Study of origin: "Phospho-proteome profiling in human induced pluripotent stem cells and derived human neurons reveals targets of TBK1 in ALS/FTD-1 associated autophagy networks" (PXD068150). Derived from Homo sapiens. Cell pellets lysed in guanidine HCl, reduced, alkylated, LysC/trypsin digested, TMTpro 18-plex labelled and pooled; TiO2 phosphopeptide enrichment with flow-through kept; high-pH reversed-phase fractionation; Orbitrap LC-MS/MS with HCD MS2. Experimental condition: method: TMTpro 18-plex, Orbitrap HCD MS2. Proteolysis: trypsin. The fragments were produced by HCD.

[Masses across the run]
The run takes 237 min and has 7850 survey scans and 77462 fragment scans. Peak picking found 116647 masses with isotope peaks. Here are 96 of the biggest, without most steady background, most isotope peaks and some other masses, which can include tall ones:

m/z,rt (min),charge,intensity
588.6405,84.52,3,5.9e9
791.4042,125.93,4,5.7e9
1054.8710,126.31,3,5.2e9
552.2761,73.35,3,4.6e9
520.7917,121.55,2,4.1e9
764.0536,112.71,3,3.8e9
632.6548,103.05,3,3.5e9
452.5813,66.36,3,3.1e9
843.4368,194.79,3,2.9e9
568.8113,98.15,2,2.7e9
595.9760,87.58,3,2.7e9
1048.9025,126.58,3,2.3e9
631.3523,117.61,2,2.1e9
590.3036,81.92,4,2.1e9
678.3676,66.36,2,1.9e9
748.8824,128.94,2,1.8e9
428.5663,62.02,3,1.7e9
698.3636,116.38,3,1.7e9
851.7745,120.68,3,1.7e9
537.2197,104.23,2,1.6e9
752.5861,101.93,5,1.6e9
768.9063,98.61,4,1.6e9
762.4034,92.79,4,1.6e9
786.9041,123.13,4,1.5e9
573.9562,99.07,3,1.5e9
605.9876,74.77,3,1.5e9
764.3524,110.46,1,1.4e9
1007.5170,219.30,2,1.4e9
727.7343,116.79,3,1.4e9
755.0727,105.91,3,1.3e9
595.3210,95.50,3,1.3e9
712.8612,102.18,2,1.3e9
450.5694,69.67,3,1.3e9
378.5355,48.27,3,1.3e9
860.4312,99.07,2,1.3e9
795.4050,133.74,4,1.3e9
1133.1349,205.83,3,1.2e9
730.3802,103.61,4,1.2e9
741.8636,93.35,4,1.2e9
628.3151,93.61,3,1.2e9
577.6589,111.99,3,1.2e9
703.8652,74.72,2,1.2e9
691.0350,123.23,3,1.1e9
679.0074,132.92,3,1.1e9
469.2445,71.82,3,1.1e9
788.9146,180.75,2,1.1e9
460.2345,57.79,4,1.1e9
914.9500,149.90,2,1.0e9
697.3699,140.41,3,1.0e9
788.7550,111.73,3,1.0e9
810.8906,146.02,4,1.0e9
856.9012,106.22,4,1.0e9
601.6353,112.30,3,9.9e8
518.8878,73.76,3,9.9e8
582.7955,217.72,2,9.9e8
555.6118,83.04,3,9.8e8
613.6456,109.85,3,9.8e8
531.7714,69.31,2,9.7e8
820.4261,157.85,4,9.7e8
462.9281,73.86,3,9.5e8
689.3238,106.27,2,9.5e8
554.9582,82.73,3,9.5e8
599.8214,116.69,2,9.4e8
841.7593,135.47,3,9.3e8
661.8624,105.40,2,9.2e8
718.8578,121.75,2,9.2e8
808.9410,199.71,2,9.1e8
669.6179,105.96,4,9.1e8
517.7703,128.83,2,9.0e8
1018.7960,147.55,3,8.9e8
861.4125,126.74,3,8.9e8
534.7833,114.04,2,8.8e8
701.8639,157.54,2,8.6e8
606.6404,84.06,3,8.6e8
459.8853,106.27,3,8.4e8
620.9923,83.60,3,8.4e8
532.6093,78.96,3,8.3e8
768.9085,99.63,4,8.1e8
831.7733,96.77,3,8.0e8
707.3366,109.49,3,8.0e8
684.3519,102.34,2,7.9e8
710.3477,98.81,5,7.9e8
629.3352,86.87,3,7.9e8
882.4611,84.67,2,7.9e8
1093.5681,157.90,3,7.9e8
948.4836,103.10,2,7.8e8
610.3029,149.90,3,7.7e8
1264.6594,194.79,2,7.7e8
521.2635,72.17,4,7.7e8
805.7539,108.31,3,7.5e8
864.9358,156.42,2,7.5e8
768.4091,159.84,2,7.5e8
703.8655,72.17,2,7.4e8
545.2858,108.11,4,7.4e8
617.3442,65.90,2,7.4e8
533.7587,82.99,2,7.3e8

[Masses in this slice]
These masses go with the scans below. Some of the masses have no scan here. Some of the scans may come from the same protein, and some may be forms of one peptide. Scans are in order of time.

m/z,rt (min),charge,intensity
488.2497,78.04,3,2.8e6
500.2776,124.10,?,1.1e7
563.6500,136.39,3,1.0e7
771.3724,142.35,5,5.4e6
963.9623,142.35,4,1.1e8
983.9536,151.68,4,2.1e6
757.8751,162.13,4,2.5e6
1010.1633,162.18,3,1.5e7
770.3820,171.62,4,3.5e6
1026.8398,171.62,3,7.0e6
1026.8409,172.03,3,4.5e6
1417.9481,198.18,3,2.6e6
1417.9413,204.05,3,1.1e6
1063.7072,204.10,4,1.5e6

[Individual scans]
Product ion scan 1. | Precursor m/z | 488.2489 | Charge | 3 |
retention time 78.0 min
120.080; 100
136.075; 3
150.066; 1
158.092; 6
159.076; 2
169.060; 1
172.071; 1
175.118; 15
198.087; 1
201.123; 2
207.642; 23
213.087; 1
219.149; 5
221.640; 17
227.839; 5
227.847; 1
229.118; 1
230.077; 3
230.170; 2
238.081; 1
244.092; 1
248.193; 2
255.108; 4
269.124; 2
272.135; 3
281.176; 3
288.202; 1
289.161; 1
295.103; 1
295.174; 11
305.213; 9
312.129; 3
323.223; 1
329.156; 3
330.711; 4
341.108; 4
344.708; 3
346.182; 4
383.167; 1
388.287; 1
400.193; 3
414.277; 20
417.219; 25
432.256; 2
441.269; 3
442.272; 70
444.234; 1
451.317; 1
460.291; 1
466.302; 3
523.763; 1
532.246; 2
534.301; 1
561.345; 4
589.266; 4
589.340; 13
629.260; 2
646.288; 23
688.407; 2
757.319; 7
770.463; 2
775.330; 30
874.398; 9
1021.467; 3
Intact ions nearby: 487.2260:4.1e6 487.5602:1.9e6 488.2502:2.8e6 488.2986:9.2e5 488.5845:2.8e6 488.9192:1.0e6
Sequence: (tmtpro)-HFVEGGDAGNR - near certain, 99%
Labelled peaks: 120.080 -> imm F | 158.092 -> y1-NH3 | 172.071 -> internal-GN | 175.118 -> y1 | 201.123 -> internal-VE-CO | 221.640 -> b1++ | 229.118 -> internal-VE | 230.077 -> internal-GGD | 244.092 -> internal-EGG | 272.135 -> y2-NH3 | 289.161 -> y2 | 295.174 -> b2++ | 305.213 -> whole tag | 329.156 -> y3-NH3 | 344.708 -> b3++ | 346.182 -> y3 | 400.193 -> y4-NH3 | 414.277 -> a1 | 417.219 -> y4 | 442.272 -> b1 | 523.763 -> b7++ | 532.246 -> y5 | 561.345 -> a2 | 589.266 -> y6 | 589.340 -> b2 | 629.260 -> y7-NH3 | 646.288 -> y7 | 688.407 -> b3 | 757.319 -> y8-H2O | 775.330 -> y8 | 874.398 -> y9 | 1021.467 -> y10

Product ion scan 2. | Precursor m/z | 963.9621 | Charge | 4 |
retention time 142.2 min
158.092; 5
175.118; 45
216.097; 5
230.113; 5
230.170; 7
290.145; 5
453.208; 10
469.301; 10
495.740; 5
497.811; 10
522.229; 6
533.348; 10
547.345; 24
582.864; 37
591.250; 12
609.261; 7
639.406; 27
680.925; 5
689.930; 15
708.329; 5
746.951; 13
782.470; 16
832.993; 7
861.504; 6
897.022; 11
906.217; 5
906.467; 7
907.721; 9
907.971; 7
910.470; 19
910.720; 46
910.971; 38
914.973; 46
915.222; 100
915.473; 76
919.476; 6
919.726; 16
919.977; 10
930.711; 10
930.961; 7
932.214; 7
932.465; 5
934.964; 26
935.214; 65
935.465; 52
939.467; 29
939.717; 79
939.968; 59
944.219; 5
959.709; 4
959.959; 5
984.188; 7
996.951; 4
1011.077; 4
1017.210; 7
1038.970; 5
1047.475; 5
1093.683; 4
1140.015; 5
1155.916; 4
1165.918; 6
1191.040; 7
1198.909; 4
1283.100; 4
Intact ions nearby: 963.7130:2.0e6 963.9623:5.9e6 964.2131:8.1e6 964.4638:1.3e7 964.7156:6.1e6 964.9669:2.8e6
Sequence: (tmtpro)-K(tmtpro)AEGVALTNATGAVESTSQAGDRGS(ph)VSS(ph)YDR - long shot, 30%; alternatively (tmtpro)-K(tmtpro)AEGVALTNATGAVESTS(ph)QAGDRGSVSS(ph)YDR - long shot, 25%; alternatively (tmtpro)-K(tmtpro)AEGVALTNATGAVES(ph)TSQAGDRGSVSS(ph)YDR - long shot, 20%; alternatively (tmtpro)-K(tmtpro)AEGVALTNATGAVEST(ph)SQAGDRGSVSS(ph)YDR - long shot, 10%; alternatively other - long shot, 15%
Same sequence; the site is what is uncertain.
Labelled peaks under the best match: 158.092 -> y1-NH3 | 175.118 -> y1 | 230.113 -> internal-ATG | 290.145 -> y2 | 453.208 -> y3 | 469.301 -> b3++ | 497.811 -> b4++ | 522.229 -> y4-H3PO4 | 547.345 -> b5++ | 582.864 -> b6++ | 609.261 -> y5-H3PO4 | 639.406 -> b7++ | 680.925 -> b8-H2O++ | 689.930 -> b8++ | 708.329 -> y6-H3PO4 | 746.951 -> b9++ | 782.470 -> b10++ | 832.993 -> b11++ | 861.504 -> b12++ | 897.022 -> b13++ | 939.467 -> p-H3PO4++++ | 939.717 -> p-H3PO4++++ 13C | 939.968 -> p-H3PO4++++ 13C2 | 959.709 -> p-NH3++++ | 959.959 -> p-NH3++++ 13C | 1011.077 -> b15++ | 1093.683 -> b5

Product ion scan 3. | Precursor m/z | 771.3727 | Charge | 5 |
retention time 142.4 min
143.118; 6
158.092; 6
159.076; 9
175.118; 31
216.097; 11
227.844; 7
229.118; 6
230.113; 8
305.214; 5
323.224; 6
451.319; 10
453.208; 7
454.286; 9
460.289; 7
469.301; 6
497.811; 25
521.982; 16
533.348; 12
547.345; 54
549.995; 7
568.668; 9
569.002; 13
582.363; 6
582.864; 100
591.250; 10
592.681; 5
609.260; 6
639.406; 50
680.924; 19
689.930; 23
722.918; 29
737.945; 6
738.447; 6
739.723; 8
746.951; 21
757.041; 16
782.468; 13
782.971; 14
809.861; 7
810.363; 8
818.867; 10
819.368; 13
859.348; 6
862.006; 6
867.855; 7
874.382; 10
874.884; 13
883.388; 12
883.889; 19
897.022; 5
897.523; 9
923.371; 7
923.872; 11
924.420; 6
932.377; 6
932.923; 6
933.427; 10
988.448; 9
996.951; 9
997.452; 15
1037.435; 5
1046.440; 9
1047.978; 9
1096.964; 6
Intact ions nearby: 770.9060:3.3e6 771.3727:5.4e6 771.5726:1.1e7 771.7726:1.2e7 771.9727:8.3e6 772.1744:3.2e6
Sequence: (tmtpro)-K(tmtpro)AEGVALTNATGAVESTSQAGDRGS(ph)VSS(ph)YDR - long shot, 15%; alternatively (tmtpro)-K(tmtpro)AEGVALTNATGAVESTS(ph)QAGDRGSVSS(ph)YDR - long shot, 15%; alternatively (tmtpro)-K(tmtpro)AEGVALTNATGAVES(ph)TSQAGDRGSVSS(ph)YDR - long shot, 10%; alternatively (tmtpro)-K(tmtpro)AEGVALTNATGAVESTSQAGDRGS(ph)VS(ph)SYDR - long shot, 10%; alternatively other - toss-up, 50%
Same sequence; the site is what is uncertain.
Labelled peaks under the best match: 158.092 -> y1-NH3 | 159.076 -> internal-TG | 175.118 -> y1 | 216.097 -> internal-TN | 229.118 -> internal-VE | 230.113 -> internal-ATG | 305.214 -> whole tag | 453.208 -> y3 | 469.301 -> b3++ | 497.811 -> b4++ | 547.345 -> b5++ | 582.864 -> b6++ | 609.260 -> y5-H3PO4 | 639.406 -> b7++ | 680.924 -> b8-H2O++ | 689.930 -> b8++ | 737.945 -> b9-H2O++ | 738.447 -> b9-H2O++ 13C | 746.951 -> b9++ | 782.468 -> b10++ | 782.971 -> b10++ 13C | 859.348 -> y24+++ | 867.855 -> y16-H3PO4++ | 897.022 -> b13++ | 897.523 -> b13++ 13C | 932.377 -> y17-H3PO4++

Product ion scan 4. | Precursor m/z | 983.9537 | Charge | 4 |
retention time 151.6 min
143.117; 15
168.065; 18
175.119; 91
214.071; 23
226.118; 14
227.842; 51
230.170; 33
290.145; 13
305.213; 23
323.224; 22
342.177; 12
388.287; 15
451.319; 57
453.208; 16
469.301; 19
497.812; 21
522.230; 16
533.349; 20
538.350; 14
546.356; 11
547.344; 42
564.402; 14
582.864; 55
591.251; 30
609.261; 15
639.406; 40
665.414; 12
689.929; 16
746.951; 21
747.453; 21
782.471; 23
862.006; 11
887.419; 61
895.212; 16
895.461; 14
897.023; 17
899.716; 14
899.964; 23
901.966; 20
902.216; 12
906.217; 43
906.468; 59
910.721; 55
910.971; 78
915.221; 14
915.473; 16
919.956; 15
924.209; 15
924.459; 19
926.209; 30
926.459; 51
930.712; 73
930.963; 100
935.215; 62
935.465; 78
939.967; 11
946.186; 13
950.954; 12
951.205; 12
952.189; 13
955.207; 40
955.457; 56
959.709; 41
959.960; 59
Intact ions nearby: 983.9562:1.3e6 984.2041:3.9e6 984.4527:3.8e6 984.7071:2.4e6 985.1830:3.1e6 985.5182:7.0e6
Sequence: (tmtpro)-K(tmtpro)AEGVALTNATGAVES(ph)TSQAGDRGS(ph)VSS(ph)YDR - long shot, 15%; alternatively (tmtpro)-K(tmtpro)AEGVALTNATGAVES(ph)TS(ph)QAGDRGSVSS(ph)YDR - long shot, 15%; alternatively (tmtpro)-K(tmtpro)AEGVALTNATGAVESTS(ph)QAGDRGS(ph)VSS(ph)YDR - long shot, 15%; alternatively (tmtpro)-K(tmtpro)AEGVALTNATGAVES(ph)T(ph)SQAGDRGSVSS(ph)YDR - long shot, 5%; alternatively other - toss-up, 50%
Same sequence; the site is what is uncertain.
Labelled peaks under the best match: 175.119 -> y1 | 290.145 -> y2 | 305.213 -> whole tag | 453.208 -> y3 | 469.301 -> b3++ | 497.812 -> b4++ | 522.230 -> y4-H3PO4 | 547.344 -> b5++ | 582.864 -> b6++ | 609.261 -> y5-H3PO4 | 639.406 -> b7++ | 689.929 -> b8++ | 746.951 -> b9++ | 747.453 -> b9++ 13C | 782.471 -> b10++ | 897.023 -> b13++

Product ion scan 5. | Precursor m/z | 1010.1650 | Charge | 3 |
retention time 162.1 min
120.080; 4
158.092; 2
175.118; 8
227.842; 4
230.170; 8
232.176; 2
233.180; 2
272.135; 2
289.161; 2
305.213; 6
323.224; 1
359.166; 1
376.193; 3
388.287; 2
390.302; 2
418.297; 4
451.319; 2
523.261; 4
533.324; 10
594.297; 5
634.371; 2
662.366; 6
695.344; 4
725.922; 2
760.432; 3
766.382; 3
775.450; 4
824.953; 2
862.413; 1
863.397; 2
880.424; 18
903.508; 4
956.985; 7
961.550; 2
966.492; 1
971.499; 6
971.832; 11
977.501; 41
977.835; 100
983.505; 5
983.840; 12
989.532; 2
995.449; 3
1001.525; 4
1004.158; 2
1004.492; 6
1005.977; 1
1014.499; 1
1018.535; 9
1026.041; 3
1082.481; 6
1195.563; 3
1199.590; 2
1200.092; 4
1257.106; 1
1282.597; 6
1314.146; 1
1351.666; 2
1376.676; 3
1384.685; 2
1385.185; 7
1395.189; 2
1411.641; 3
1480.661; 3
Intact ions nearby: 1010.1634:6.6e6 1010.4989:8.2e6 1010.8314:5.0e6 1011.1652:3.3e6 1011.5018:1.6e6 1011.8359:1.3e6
Sequence: (tmtpro)-LDELQDK(tmtpro)S(ph)ESLSDNATAFSNR - near certain, 99%
Labelled peaks: 120.080 -> imm F | 158.092 -> y1-NH3 | 175.118 -> y1 | 272.135 -> y2-NH3 | 289.161 -> y2 | 305.213 -> whole tag | 359.166 -> y3-NH3 | 376.193 -> y3 | 390.302 -> a1 | 418.297 -> b1 | 523.261 -> y4 | 533.324 -> b2 | 594.297 -> y5 | 634.371 -> a3 | 662.366 -> b3 | 695.344 -> y6 | 725.922 -> b7++ | 760.432 -> b8-H3PO4++ | 766.382 -> y7 | 775.450 -> b4 | 824.953 -> b9-H3PO4++ | 862.413 -> y8-H2O | 863.397 -> y8-NH3 | 880.424 -> y8 | 903.508 -> b5 | 956.985 -> y15-H3PO4++ | 977.501 -> p-H3PO4+++ | 977.835 -> p-H3PO4+++ 13C | 995.449 -> y9 | 1004.158 -> p-H2O+++ | 1004.492 -> p-NH3+++ | 1005.977 -> y15++ | 1014.499 -> y16-H3PO4++ | 1018.535 -> b6 | 1026.041 -> b13-H3PO4++ | 1082.481 -> y10 | 1195.563 -> y11 | 1199.590 -> y19-H3PO4++ | 1200.092 -> y19-H3PO4++ 13C | 1257.106 -> y20-H3PO4++ | 1282.597 -> y12 | 1411.641 -> y13 | 1480.661 -> y14-H3PO4

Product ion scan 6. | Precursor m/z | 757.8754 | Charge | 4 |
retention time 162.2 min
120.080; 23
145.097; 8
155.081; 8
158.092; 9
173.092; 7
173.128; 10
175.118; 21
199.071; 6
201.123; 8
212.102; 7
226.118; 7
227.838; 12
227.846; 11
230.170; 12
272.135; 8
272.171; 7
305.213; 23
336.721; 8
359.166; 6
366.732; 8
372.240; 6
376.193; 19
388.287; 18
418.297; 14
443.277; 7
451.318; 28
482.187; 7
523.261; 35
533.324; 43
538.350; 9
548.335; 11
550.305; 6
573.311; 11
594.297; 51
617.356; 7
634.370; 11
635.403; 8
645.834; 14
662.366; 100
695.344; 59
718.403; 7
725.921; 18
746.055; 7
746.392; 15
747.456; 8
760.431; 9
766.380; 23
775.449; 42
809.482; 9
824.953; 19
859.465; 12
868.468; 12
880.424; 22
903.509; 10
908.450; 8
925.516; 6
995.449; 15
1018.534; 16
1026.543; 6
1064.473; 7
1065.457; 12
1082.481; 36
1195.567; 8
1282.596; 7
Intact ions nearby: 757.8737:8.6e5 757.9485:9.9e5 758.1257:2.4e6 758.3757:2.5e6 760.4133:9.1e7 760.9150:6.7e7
Same neutral mass as scan 5, in a different charge state and at about the same time. Recurring here: that scan's y5, y6, y7, y8, y9, y10, y11 and y12.
Sequence: (tmtpro)-LDELQDK(tmtpro)S(ph)ESLSDNATAFSNR - near certain, 99%
Labelled peaks: 120.080 -> imm F | 145.097 -> internal-AT-CO | 155.081 -> internal-AT-H2O | 158.092 -> y1-NH3 | 173.092 -> internal-AT | 173.128 -> internal-SL-CO | 175.118 -> y1 | 201.123 -> internal-SL | 272.135 -> y2-NH3 | 305.213 -> whole tag | 359.166 -> y3-NH3 | 376.193 -> y3 | 418.297 -> b1 | 523.261 -> y4 | 533.324 -> b2 | 548.335 -> internal-DK(tmtpro) | 594.297 -> y5 | 634.370 -> a3 | 662.366 -> b3 | 695.344 -> y6 | 725.921 -> b7++ | 747.456 -> a4 | 760.431 -> b8-H3PO4++ | 766.380 -> y7 | 775.449 -> b4 | 824.953 -> b9-H3PO4++ | 868.468 -> b10-H3PO4++ | 880.424 -> y8 | 903.509 -> b5 | 908.450 -> b10-H2O++ | 995.449 -> y9 | 1018.534 -> b6 | 1064.473 -> y10-H2O | 1065.457 -> y10-NH3 | 1082.481 -> y10 | 1195.567 -> y11 | 1282.596 -> y12

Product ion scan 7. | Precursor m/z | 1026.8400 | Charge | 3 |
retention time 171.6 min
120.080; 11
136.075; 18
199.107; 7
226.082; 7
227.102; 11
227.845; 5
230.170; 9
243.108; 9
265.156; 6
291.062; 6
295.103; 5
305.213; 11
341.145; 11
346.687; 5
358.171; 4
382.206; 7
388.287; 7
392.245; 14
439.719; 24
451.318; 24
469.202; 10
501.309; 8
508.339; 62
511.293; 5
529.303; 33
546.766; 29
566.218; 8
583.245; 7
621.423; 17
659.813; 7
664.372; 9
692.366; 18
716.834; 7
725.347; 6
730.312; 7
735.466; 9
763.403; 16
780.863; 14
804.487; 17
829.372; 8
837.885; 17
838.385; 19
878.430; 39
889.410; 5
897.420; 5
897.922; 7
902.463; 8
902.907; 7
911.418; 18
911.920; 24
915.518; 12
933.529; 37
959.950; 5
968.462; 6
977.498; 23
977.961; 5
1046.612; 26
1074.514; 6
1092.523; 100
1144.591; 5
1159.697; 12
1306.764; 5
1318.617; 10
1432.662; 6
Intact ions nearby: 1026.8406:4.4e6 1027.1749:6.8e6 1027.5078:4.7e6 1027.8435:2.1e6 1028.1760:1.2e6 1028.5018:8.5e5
Sequence: (tmtpro)-SHYADVDPENQNFLLES(ph)NLGK(tmtpro) - near certain, 99%
Labelled peaks: 120.080 -> imm F | 136.075 -> imm Y | 199.107 -> internal-PE-CO | 227.102 -> internal-PE | 243.108 -> internal-NQ | 265.156 -> b2++ | 305.213 -> whole tag | 341.145 -> internal-PEN | 346.687 -> b3++ | 382.206 -> b4++ | 392.245 -> b1 | 439.719 -> b5++ | 451.318 -> y1 | 469.202 -> internal-PENQ | 501.309 -> a2 | 508.339 -> y2 | 511.293 -> b2-H2O | 529.303 -> b2 | 546.766 -> b7++ | 583.245 -> internal-PENQN | 621.423 -> y3 | 659.813 -> b9++ | 664.372 -> a3 | 692.366 -> b3 | 716.834 -> b10++ | 730.312 -> internal-PENQNF | 735.466 -> y4 | 763.403 -> b4 | 780.863 -> b11++ | 804.487 -> y5-H3PO4 | 829.372 -> b12-NH3++ | 837.885 -> b12++ | 838.385 -> b12++ 13C | 878.430 -> b5 | 902.463 -> y5 | 902.907 -> b13-NH3++ | 911.418 -> b13++ | 911.920 -> b13++ 13C | 933.529 -> y6-H3PO4 | 977.498 -> b6 | 1046.612 -> y7-H3PO4 | 1074.514 -> b7-H2O | 1092.523 -> b7 | 1144.591 -> y7 | 1159.697 -> y8-H3PO4 | 1306.764 -> y9-H3PO4 | 1318.617 -> b9 | 1432.662 -> b10

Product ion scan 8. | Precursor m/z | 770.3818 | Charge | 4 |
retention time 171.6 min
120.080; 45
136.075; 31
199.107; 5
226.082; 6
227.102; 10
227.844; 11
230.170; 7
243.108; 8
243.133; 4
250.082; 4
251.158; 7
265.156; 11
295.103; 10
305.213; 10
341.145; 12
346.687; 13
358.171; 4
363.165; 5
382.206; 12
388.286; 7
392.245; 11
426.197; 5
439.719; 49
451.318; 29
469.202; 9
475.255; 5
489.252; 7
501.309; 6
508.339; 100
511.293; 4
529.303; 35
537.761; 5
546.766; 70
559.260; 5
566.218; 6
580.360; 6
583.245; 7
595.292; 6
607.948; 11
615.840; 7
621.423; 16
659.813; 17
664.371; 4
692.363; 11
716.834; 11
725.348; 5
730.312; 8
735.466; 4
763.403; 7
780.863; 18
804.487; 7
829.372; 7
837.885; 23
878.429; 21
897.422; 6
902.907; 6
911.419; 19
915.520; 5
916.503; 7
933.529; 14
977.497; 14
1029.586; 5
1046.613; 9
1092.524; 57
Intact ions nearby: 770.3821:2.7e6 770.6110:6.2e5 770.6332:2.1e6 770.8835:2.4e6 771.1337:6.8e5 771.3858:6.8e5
Same neutral mass as scan 7, in a different charge state and at about the same time. The peaks in common include scan 7's b10++, b11++, b12++, b13++, y1, y2, y3 and y4.
Sequence: (tmtpro)-SHYADVDPENQNFLLES(ph)NLGK(tmtpro) - near certain, 99%
Labelled peaks: 120.080 -> imm F | 136.075 -> imm Y | 199.107 -> internal-PE-CO | 227.102 -> internal-PE | 243.108 -> internal-NQ | 243.133 -> internal-LE | 265.156 -> b2++ | 305.213 -> whole tag | 341.145 -> internal-PEN | 346.687 -> b3++ | 382.206 -> b4++ | 392.245 -> b1 | 439.719 -> b5++ | 451.318 -> y1 | 469.202 -> internal-PENQ | 489.252 -> b6++ | 501.309 -> a2 | 508.339 -> y2 | 511.293 -> b2-H2O | 529.303 -> b2 | 537.761 -> b7-H2O++ | 546.766 -> b7++ | 583.245 -> internal-PENQN | 595.292 -> b8++ | 621.423 -> y3 | 659.813 -> b9++ | 664.371 -> a3 | 692.363 -> b3 | 716.834 -> b10++ | 730.312 -> internal-PENQNF | 735.466 -> y4 | 763.403 -> b4 | 780.863 -> b11++ | 804.487 -> y5-H3PO4 | 829.372 -> b12-NH3++ | 837.885 -> b12++ | 878.429 -> b5 | 902.907 -> b13-NH3++ | 911.419 -> b13++ | 933.529 -> y6-H3PO4 | 977.497 -> b6 | 1046.613 -> y7-H3PO4 | 1092.524 -> b7

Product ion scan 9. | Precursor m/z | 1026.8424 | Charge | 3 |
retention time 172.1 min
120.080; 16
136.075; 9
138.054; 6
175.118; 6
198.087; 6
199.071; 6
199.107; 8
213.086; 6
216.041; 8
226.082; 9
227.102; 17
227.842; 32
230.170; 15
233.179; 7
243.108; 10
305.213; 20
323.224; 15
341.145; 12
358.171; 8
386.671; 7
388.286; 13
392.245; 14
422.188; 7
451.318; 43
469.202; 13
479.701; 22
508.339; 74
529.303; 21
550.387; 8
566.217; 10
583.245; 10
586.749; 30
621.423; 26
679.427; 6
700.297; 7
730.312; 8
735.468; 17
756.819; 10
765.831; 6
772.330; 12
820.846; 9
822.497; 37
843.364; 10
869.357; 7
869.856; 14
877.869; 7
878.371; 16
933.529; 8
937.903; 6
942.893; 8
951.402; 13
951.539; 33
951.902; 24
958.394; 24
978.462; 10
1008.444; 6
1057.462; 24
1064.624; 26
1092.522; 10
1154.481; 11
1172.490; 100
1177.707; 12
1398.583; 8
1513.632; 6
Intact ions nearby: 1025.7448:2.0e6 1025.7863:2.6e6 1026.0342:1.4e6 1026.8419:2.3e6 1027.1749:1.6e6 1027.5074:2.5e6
Same precursor as scan 7. A modification may sit on another residue here, which would move the fragments between the two sites. Shared peaks include that scan's b1, b2, y1, y2, y3 and y4.
Sequence: (tmtpro)-SHY(ph)ADVDPENQNFLLESNLGK(tmtpro) - near certain, 99%
Labelled peaks: 120.080 -> imm F | 136.075 -> imm Y | 199.107 -> internal-PE-CO | 213.086 -> internal-DP | 216.041 -> imm Y(ph) | 227.102 -> internal-PE | 243.108 -> internal-NQ | 305.213 -> whole tag | 341.145 -> internal-PEN | 386.671 -> b3++ | 392.245 -> b1 | 422.188 -> b4++ | 451.318 -> y1 | 469.202 -> internal-PENQ | 479.701 -> b5++ | 508.339 -> y2 | 529.303 -> b2 | 583.245 -> internal-PENQN | 586.749 -> b7++ | 621.423 -> y3 | 730.312 -> internal-PENQNF | 735.468 -> y4 | 756.819 -> b10++ | 772.330 -> b3 | 820.846 -> b11++ | 822.497 -> y5 | 843.364 -> b4 | 869.357 -> b12-NH3++ | 869.856 -> b12-NH3++ 13C | 877.869 -> b12++ | 933.529 -> y6-H2O | 942.893 -> b13-NH3++ | 951.402 -> b13++ | 951.539 -> y6 | 951.902 -> b13++ 13C | 958.394 -> b5 | 1057.462 -> b6 | 1064.624 -> y7 | 1154.481 -> b7-H2O | 1172.490 -> b7 | 1177.707 -> y8 | 1398.583 -> b9

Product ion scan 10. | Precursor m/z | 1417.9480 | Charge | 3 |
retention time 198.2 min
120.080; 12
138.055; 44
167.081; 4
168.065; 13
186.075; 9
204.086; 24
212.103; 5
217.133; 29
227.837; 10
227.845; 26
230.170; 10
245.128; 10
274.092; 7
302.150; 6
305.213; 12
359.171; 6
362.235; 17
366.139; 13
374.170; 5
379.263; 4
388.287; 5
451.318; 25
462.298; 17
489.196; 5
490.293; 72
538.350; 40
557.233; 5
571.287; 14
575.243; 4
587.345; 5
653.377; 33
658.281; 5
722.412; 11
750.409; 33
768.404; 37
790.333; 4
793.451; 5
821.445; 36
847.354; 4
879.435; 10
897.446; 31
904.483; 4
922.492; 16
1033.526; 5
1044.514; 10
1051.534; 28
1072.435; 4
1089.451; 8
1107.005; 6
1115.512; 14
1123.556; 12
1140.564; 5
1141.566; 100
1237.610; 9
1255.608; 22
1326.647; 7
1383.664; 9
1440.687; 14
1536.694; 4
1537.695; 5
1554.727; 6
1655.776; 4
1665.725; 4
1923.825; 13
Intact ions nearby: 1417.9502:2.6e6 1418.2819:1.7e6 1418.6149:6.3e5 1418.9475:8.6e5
Sequence: (tmtpro)-GQPYATEWS(ph)DDESGNPFGGSETNGGANPFEDDSK(tmtpro) via the M+1 peak - near certain, 98%
Labelled peaks: 120.080 -> imm F | 212.103 -> internal-NP | 217.133 -> internal-PF-CO | 245.128 -> internal-PF | 302.150 -> internal-PFG | 305.213 -> whole tag | 359.171 -> internal-NPF | 362.235 -> b1 | 374.170 -> internal-PFE | 451.318 -> y1 | 462.298 -> a2 | 489.196 -> internal-PFED | 490.293 -> b2 | 538.350 -> y2 | 571.287 -> y7++ | 575.243 -> internal-PFGGSE | 587.345 -> b3 | 653.377 -> y3 | 722.412 -> a4 | 750.409 -> b4 | 768.404 -> y4 | 793.451 -> a5 | 821.445 -> b5 | 879.435 -> y5-H2O | 897.446 -> y5 | 904.483 -> b6-H2O | 922.492 -> b6 | 1033.526 -> b7-H2O | 1044.514 -> y6 | 1051.534 -> b7 | 1107.005 -> y19-NH3++ | 1115.512 -> y19++ | 1123.556 -> y7-H2O | 1141.566 -> y7 | 1237.610 -> b8 | 1255.608 -> y8 | 1326.647 -> y9 | 1383.664 -> y10 | 1440.687 -> y11 | 1536.694 -> b11-H3PO4 | 1537.695 -> y12-NH3 | 1554.727 -> y12 | 1655.776 -> y13 | 1665.725 -> b12-H3PO4 | 1923.825 -> b15-H3PO4

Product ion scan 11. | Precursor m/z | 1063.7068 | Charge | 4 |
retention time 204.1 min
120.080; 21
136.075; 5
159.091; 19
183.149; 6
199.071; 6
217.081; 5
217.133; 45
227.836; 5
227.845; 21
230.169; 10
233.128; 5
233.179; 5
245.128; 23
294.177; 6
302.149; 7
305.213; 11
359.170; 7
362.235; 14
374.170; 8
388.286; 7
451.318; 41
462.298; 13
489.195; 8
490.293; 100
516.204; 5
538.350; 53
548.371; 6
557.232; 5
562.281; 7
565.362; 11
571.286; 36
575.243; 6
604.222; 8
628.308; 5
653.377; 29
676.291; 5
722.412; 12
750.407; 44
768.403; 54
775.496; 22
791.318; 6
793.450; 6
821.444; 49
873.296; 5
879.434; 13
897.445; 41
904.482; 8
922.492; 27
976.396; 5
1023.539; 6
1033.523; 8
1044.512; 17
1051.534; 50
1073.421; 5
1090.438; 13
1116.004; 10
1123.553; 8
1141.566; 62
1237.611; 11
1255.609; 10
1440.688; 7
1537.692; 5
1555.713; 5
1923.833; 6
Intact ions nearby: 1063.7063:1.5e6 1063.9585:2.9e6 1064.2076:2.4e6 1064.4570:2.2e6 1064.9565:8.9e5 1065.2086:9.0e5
Sequence: (tmtpro)-GQPYATEWSDDESGNPFGGS(ph)ETN(deam)GGANPFEDDSK(tmtpro) - likely, 65%; alternatively (tmtpro)-GQPYATEWS(ph)DDESGNPFGGSETNGGANPFEDDSK(tmtpro) via the M+1 peak - long shot, 10%; alternatively (tmtpro)-GQPYATEWSDDES(ph)GNPFGGSETNGGANPFEDDSK(tmtpro) via the M+1 peak - long shot, 5%; alternatively other - long shot, 20%
Labelled peaks under the best match: 120.080 -> imm F | 136.075 -> imm Y | 159.091 -> imm W | 199.071 -> internal-ES-H2O | 217.081 -> internal-ES | 217.133 -> internal-PF-CO | 245.128 -> internal-PF | 302.149 -> internal-PFG | 305.213 -> whole tag | 359.170 -> internal-NPF | 362.235 -> b1 | 374.170 -> internal-PFE | 451.318 -> y1 | 462.298 -> a2 | 489.195 -> internal-PFED | 490.293 -> b2 | 538.350 -> y2 | 562.281 -> y7-H2O++ | 571.286 -> y7++ | 604.222 -> internal-PFEDD | 628.308 -> y8++ | 653.377 -> y3 | 722.412 -> a4 | 750.407 -> b4 | 768.403 -> y4 | 793.450 -> a5 | 821.444 -> b5 | 879.434 -> y5-H2O | 897.445 -> y5 | 904.482 -> b6-H2O | 922.492 -> b6 | 1023.539 -> a7 | 1033.523 -> b7-H2O | 1044.512 -> y6 | 1051.534 -> b7 | 1123.553 -> y7-H2O | 1141.566 -> y7 | 1237.611 -> b8 | 1255.609 -> y8 | 1440.688 -> y11 | 1555.713 -> y12 | 1923.833 -> b15-H2O

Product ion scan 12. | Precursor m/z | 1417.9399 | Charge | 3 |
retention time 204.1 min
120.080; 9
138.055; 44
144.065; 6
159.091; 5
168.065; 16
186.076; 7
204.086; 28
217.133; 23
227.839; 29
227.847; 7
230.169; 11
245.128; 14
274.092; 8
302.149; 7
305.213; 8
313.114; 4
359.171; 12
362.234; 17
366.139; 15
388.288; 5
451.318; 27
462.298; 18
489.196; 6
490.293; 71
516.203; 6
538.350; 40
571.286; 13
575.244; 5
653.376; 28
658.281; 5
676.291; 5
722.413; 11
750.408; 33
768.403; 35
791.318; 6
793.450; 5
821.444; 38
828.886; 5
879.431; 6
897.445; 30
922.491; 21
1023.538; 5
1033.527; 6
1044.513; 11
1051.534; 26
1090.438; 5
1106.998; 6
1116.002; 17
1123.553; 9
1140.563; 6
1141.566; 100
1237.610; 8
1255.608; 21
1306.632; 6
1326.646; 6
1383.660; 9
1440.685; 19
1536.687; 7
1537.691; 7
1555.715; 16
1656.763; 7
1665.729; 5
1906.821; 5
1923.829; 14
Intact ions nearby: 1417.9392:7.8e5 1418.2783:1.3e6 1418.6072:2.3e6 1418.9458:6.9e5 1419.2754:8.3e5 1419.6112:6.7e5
Sequence: (tmtpro)-GQPYATEWS(ph)DDESGNPFGGSETN(deam)GGANPFEDDSK(tmtpro) - very likely, 90%
Labelled peaks: 120.080 -> imm F | 159.091 -> imm W | 217.133 -> internal-PF-CO | 245.128 -> internal-PF | 302.149 -> internal-PFG | 305.213 -> whole tag | 359.171 -> internal-NPF | 362.234 -> b1 | 451.318 -> y1 | 462.298 -> a2 | 489.196 -> internal-PFED | 490.293 -> b2 | 538.350 -> y2 | 571.286 -> y7++ | 575.244 -> internal-PFGGSE | 653.376 -> y3 | 722.413 -> a4 | 750.408 -> b4 | 768.403 -> y4 | 793.450 -> a5 | 821.444 -> b5 | 828.886 -> y13++ | 879.431 -> y5-H2O | 897.445 -> y5 | 922.491 -> b6 | 1023.538 -> a7 | 1033.527 -> b7-H2O | 1044.513 -> y6 | 1051.534 -> b7 | 1106.998 -> y19-H2O++ | 1116.002 -> y19++ | 1123.553 -> y7-H2O | 1141.566 -> y7 | 1237.610 -> b8 | 1255.608 -> y8 | 1306.632 -> b9-H3PO4 | 1326.646 -> y9 | 1383.660 -> y10 | 1440.685 -> y11 | 1536.687 -> b11-H3PO4 | 1537.691 -> y12-H2O | 1555.715 -> y12 | 1656.763 -> y13 | 1665.729 -> b12-H3PO4 | 1923.829 -> b15-H3PO4

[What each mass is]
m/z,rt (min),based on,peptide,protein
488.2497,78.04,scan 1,(tmtpro)-HFVEGGDAGNR,RPL7
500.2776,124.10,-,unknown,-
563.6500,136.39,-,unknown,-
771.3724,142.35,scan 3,(tmtpro)-K(tmtpro)AEGVALTNATGAVESTSQAGDRGS(ph)VSS(ph)YDR (only a guess),"PACSIN1, if the peptide is right"
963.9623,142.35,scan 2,(tmtpro)-K(tmtpro)AEGVALTNATGAVESTSQAGDRGS(ph)VSS(ph)YDR (only a guess),"PACSIN1, if the peptide is right"
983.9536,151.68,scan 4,(tmtpro)-K(tmtpro)AEGVALTNATGAVES(ph)TSQAGDRGS(ph)VSS(ph)YDR (only a guess),"PACSIN1, if the peptide is right"
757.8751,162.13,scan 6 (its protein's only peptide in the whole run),(tmtpro)-LDELQDK(tmtpro)S(ph)ESLSDNATAFSNR,VAMP4 (rests on one peptide)
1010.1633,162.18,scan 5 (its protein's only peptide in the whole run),(tmtpro)-LDELQDK(tmtpro)S(ph)ESLSDNATAFSNR,VAMP4 (rests on one peptide)
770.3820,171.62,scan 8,(tmtpro)-SHYADVDPENQNFLLES(ph)NLGK(tmtpro),SLC38A2
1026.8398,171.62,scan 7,(tmtpro)-SHYADVDPENQNFLLES(ph)NLGK(tmtpro),SLC38A2
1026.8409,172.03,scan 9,(tmtpro)-SHY(ph)ADVDPENQNFLLESNLGK(tmtpro),SLC38A2
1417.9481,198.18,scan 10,(tmtpro)-GQPYATEWS(ph)DDESGNPFGGSETNGGANPFEDDSK(tmtpro) via the M+1 peak,PACSIN1
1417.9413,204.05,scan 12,(tmtpro)-GQPYATEWS(ph)DDESGNPFGGSETN(deam)GGANPFEDDSK(tmtpro),PACSIN1
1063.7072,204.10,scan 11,(tmtpro)-GQPYATEWSDDESGNPFGGS(ph)ETN(deam)GGANPFEDDSK(tmtpro) (modification uncertain),PACSIN1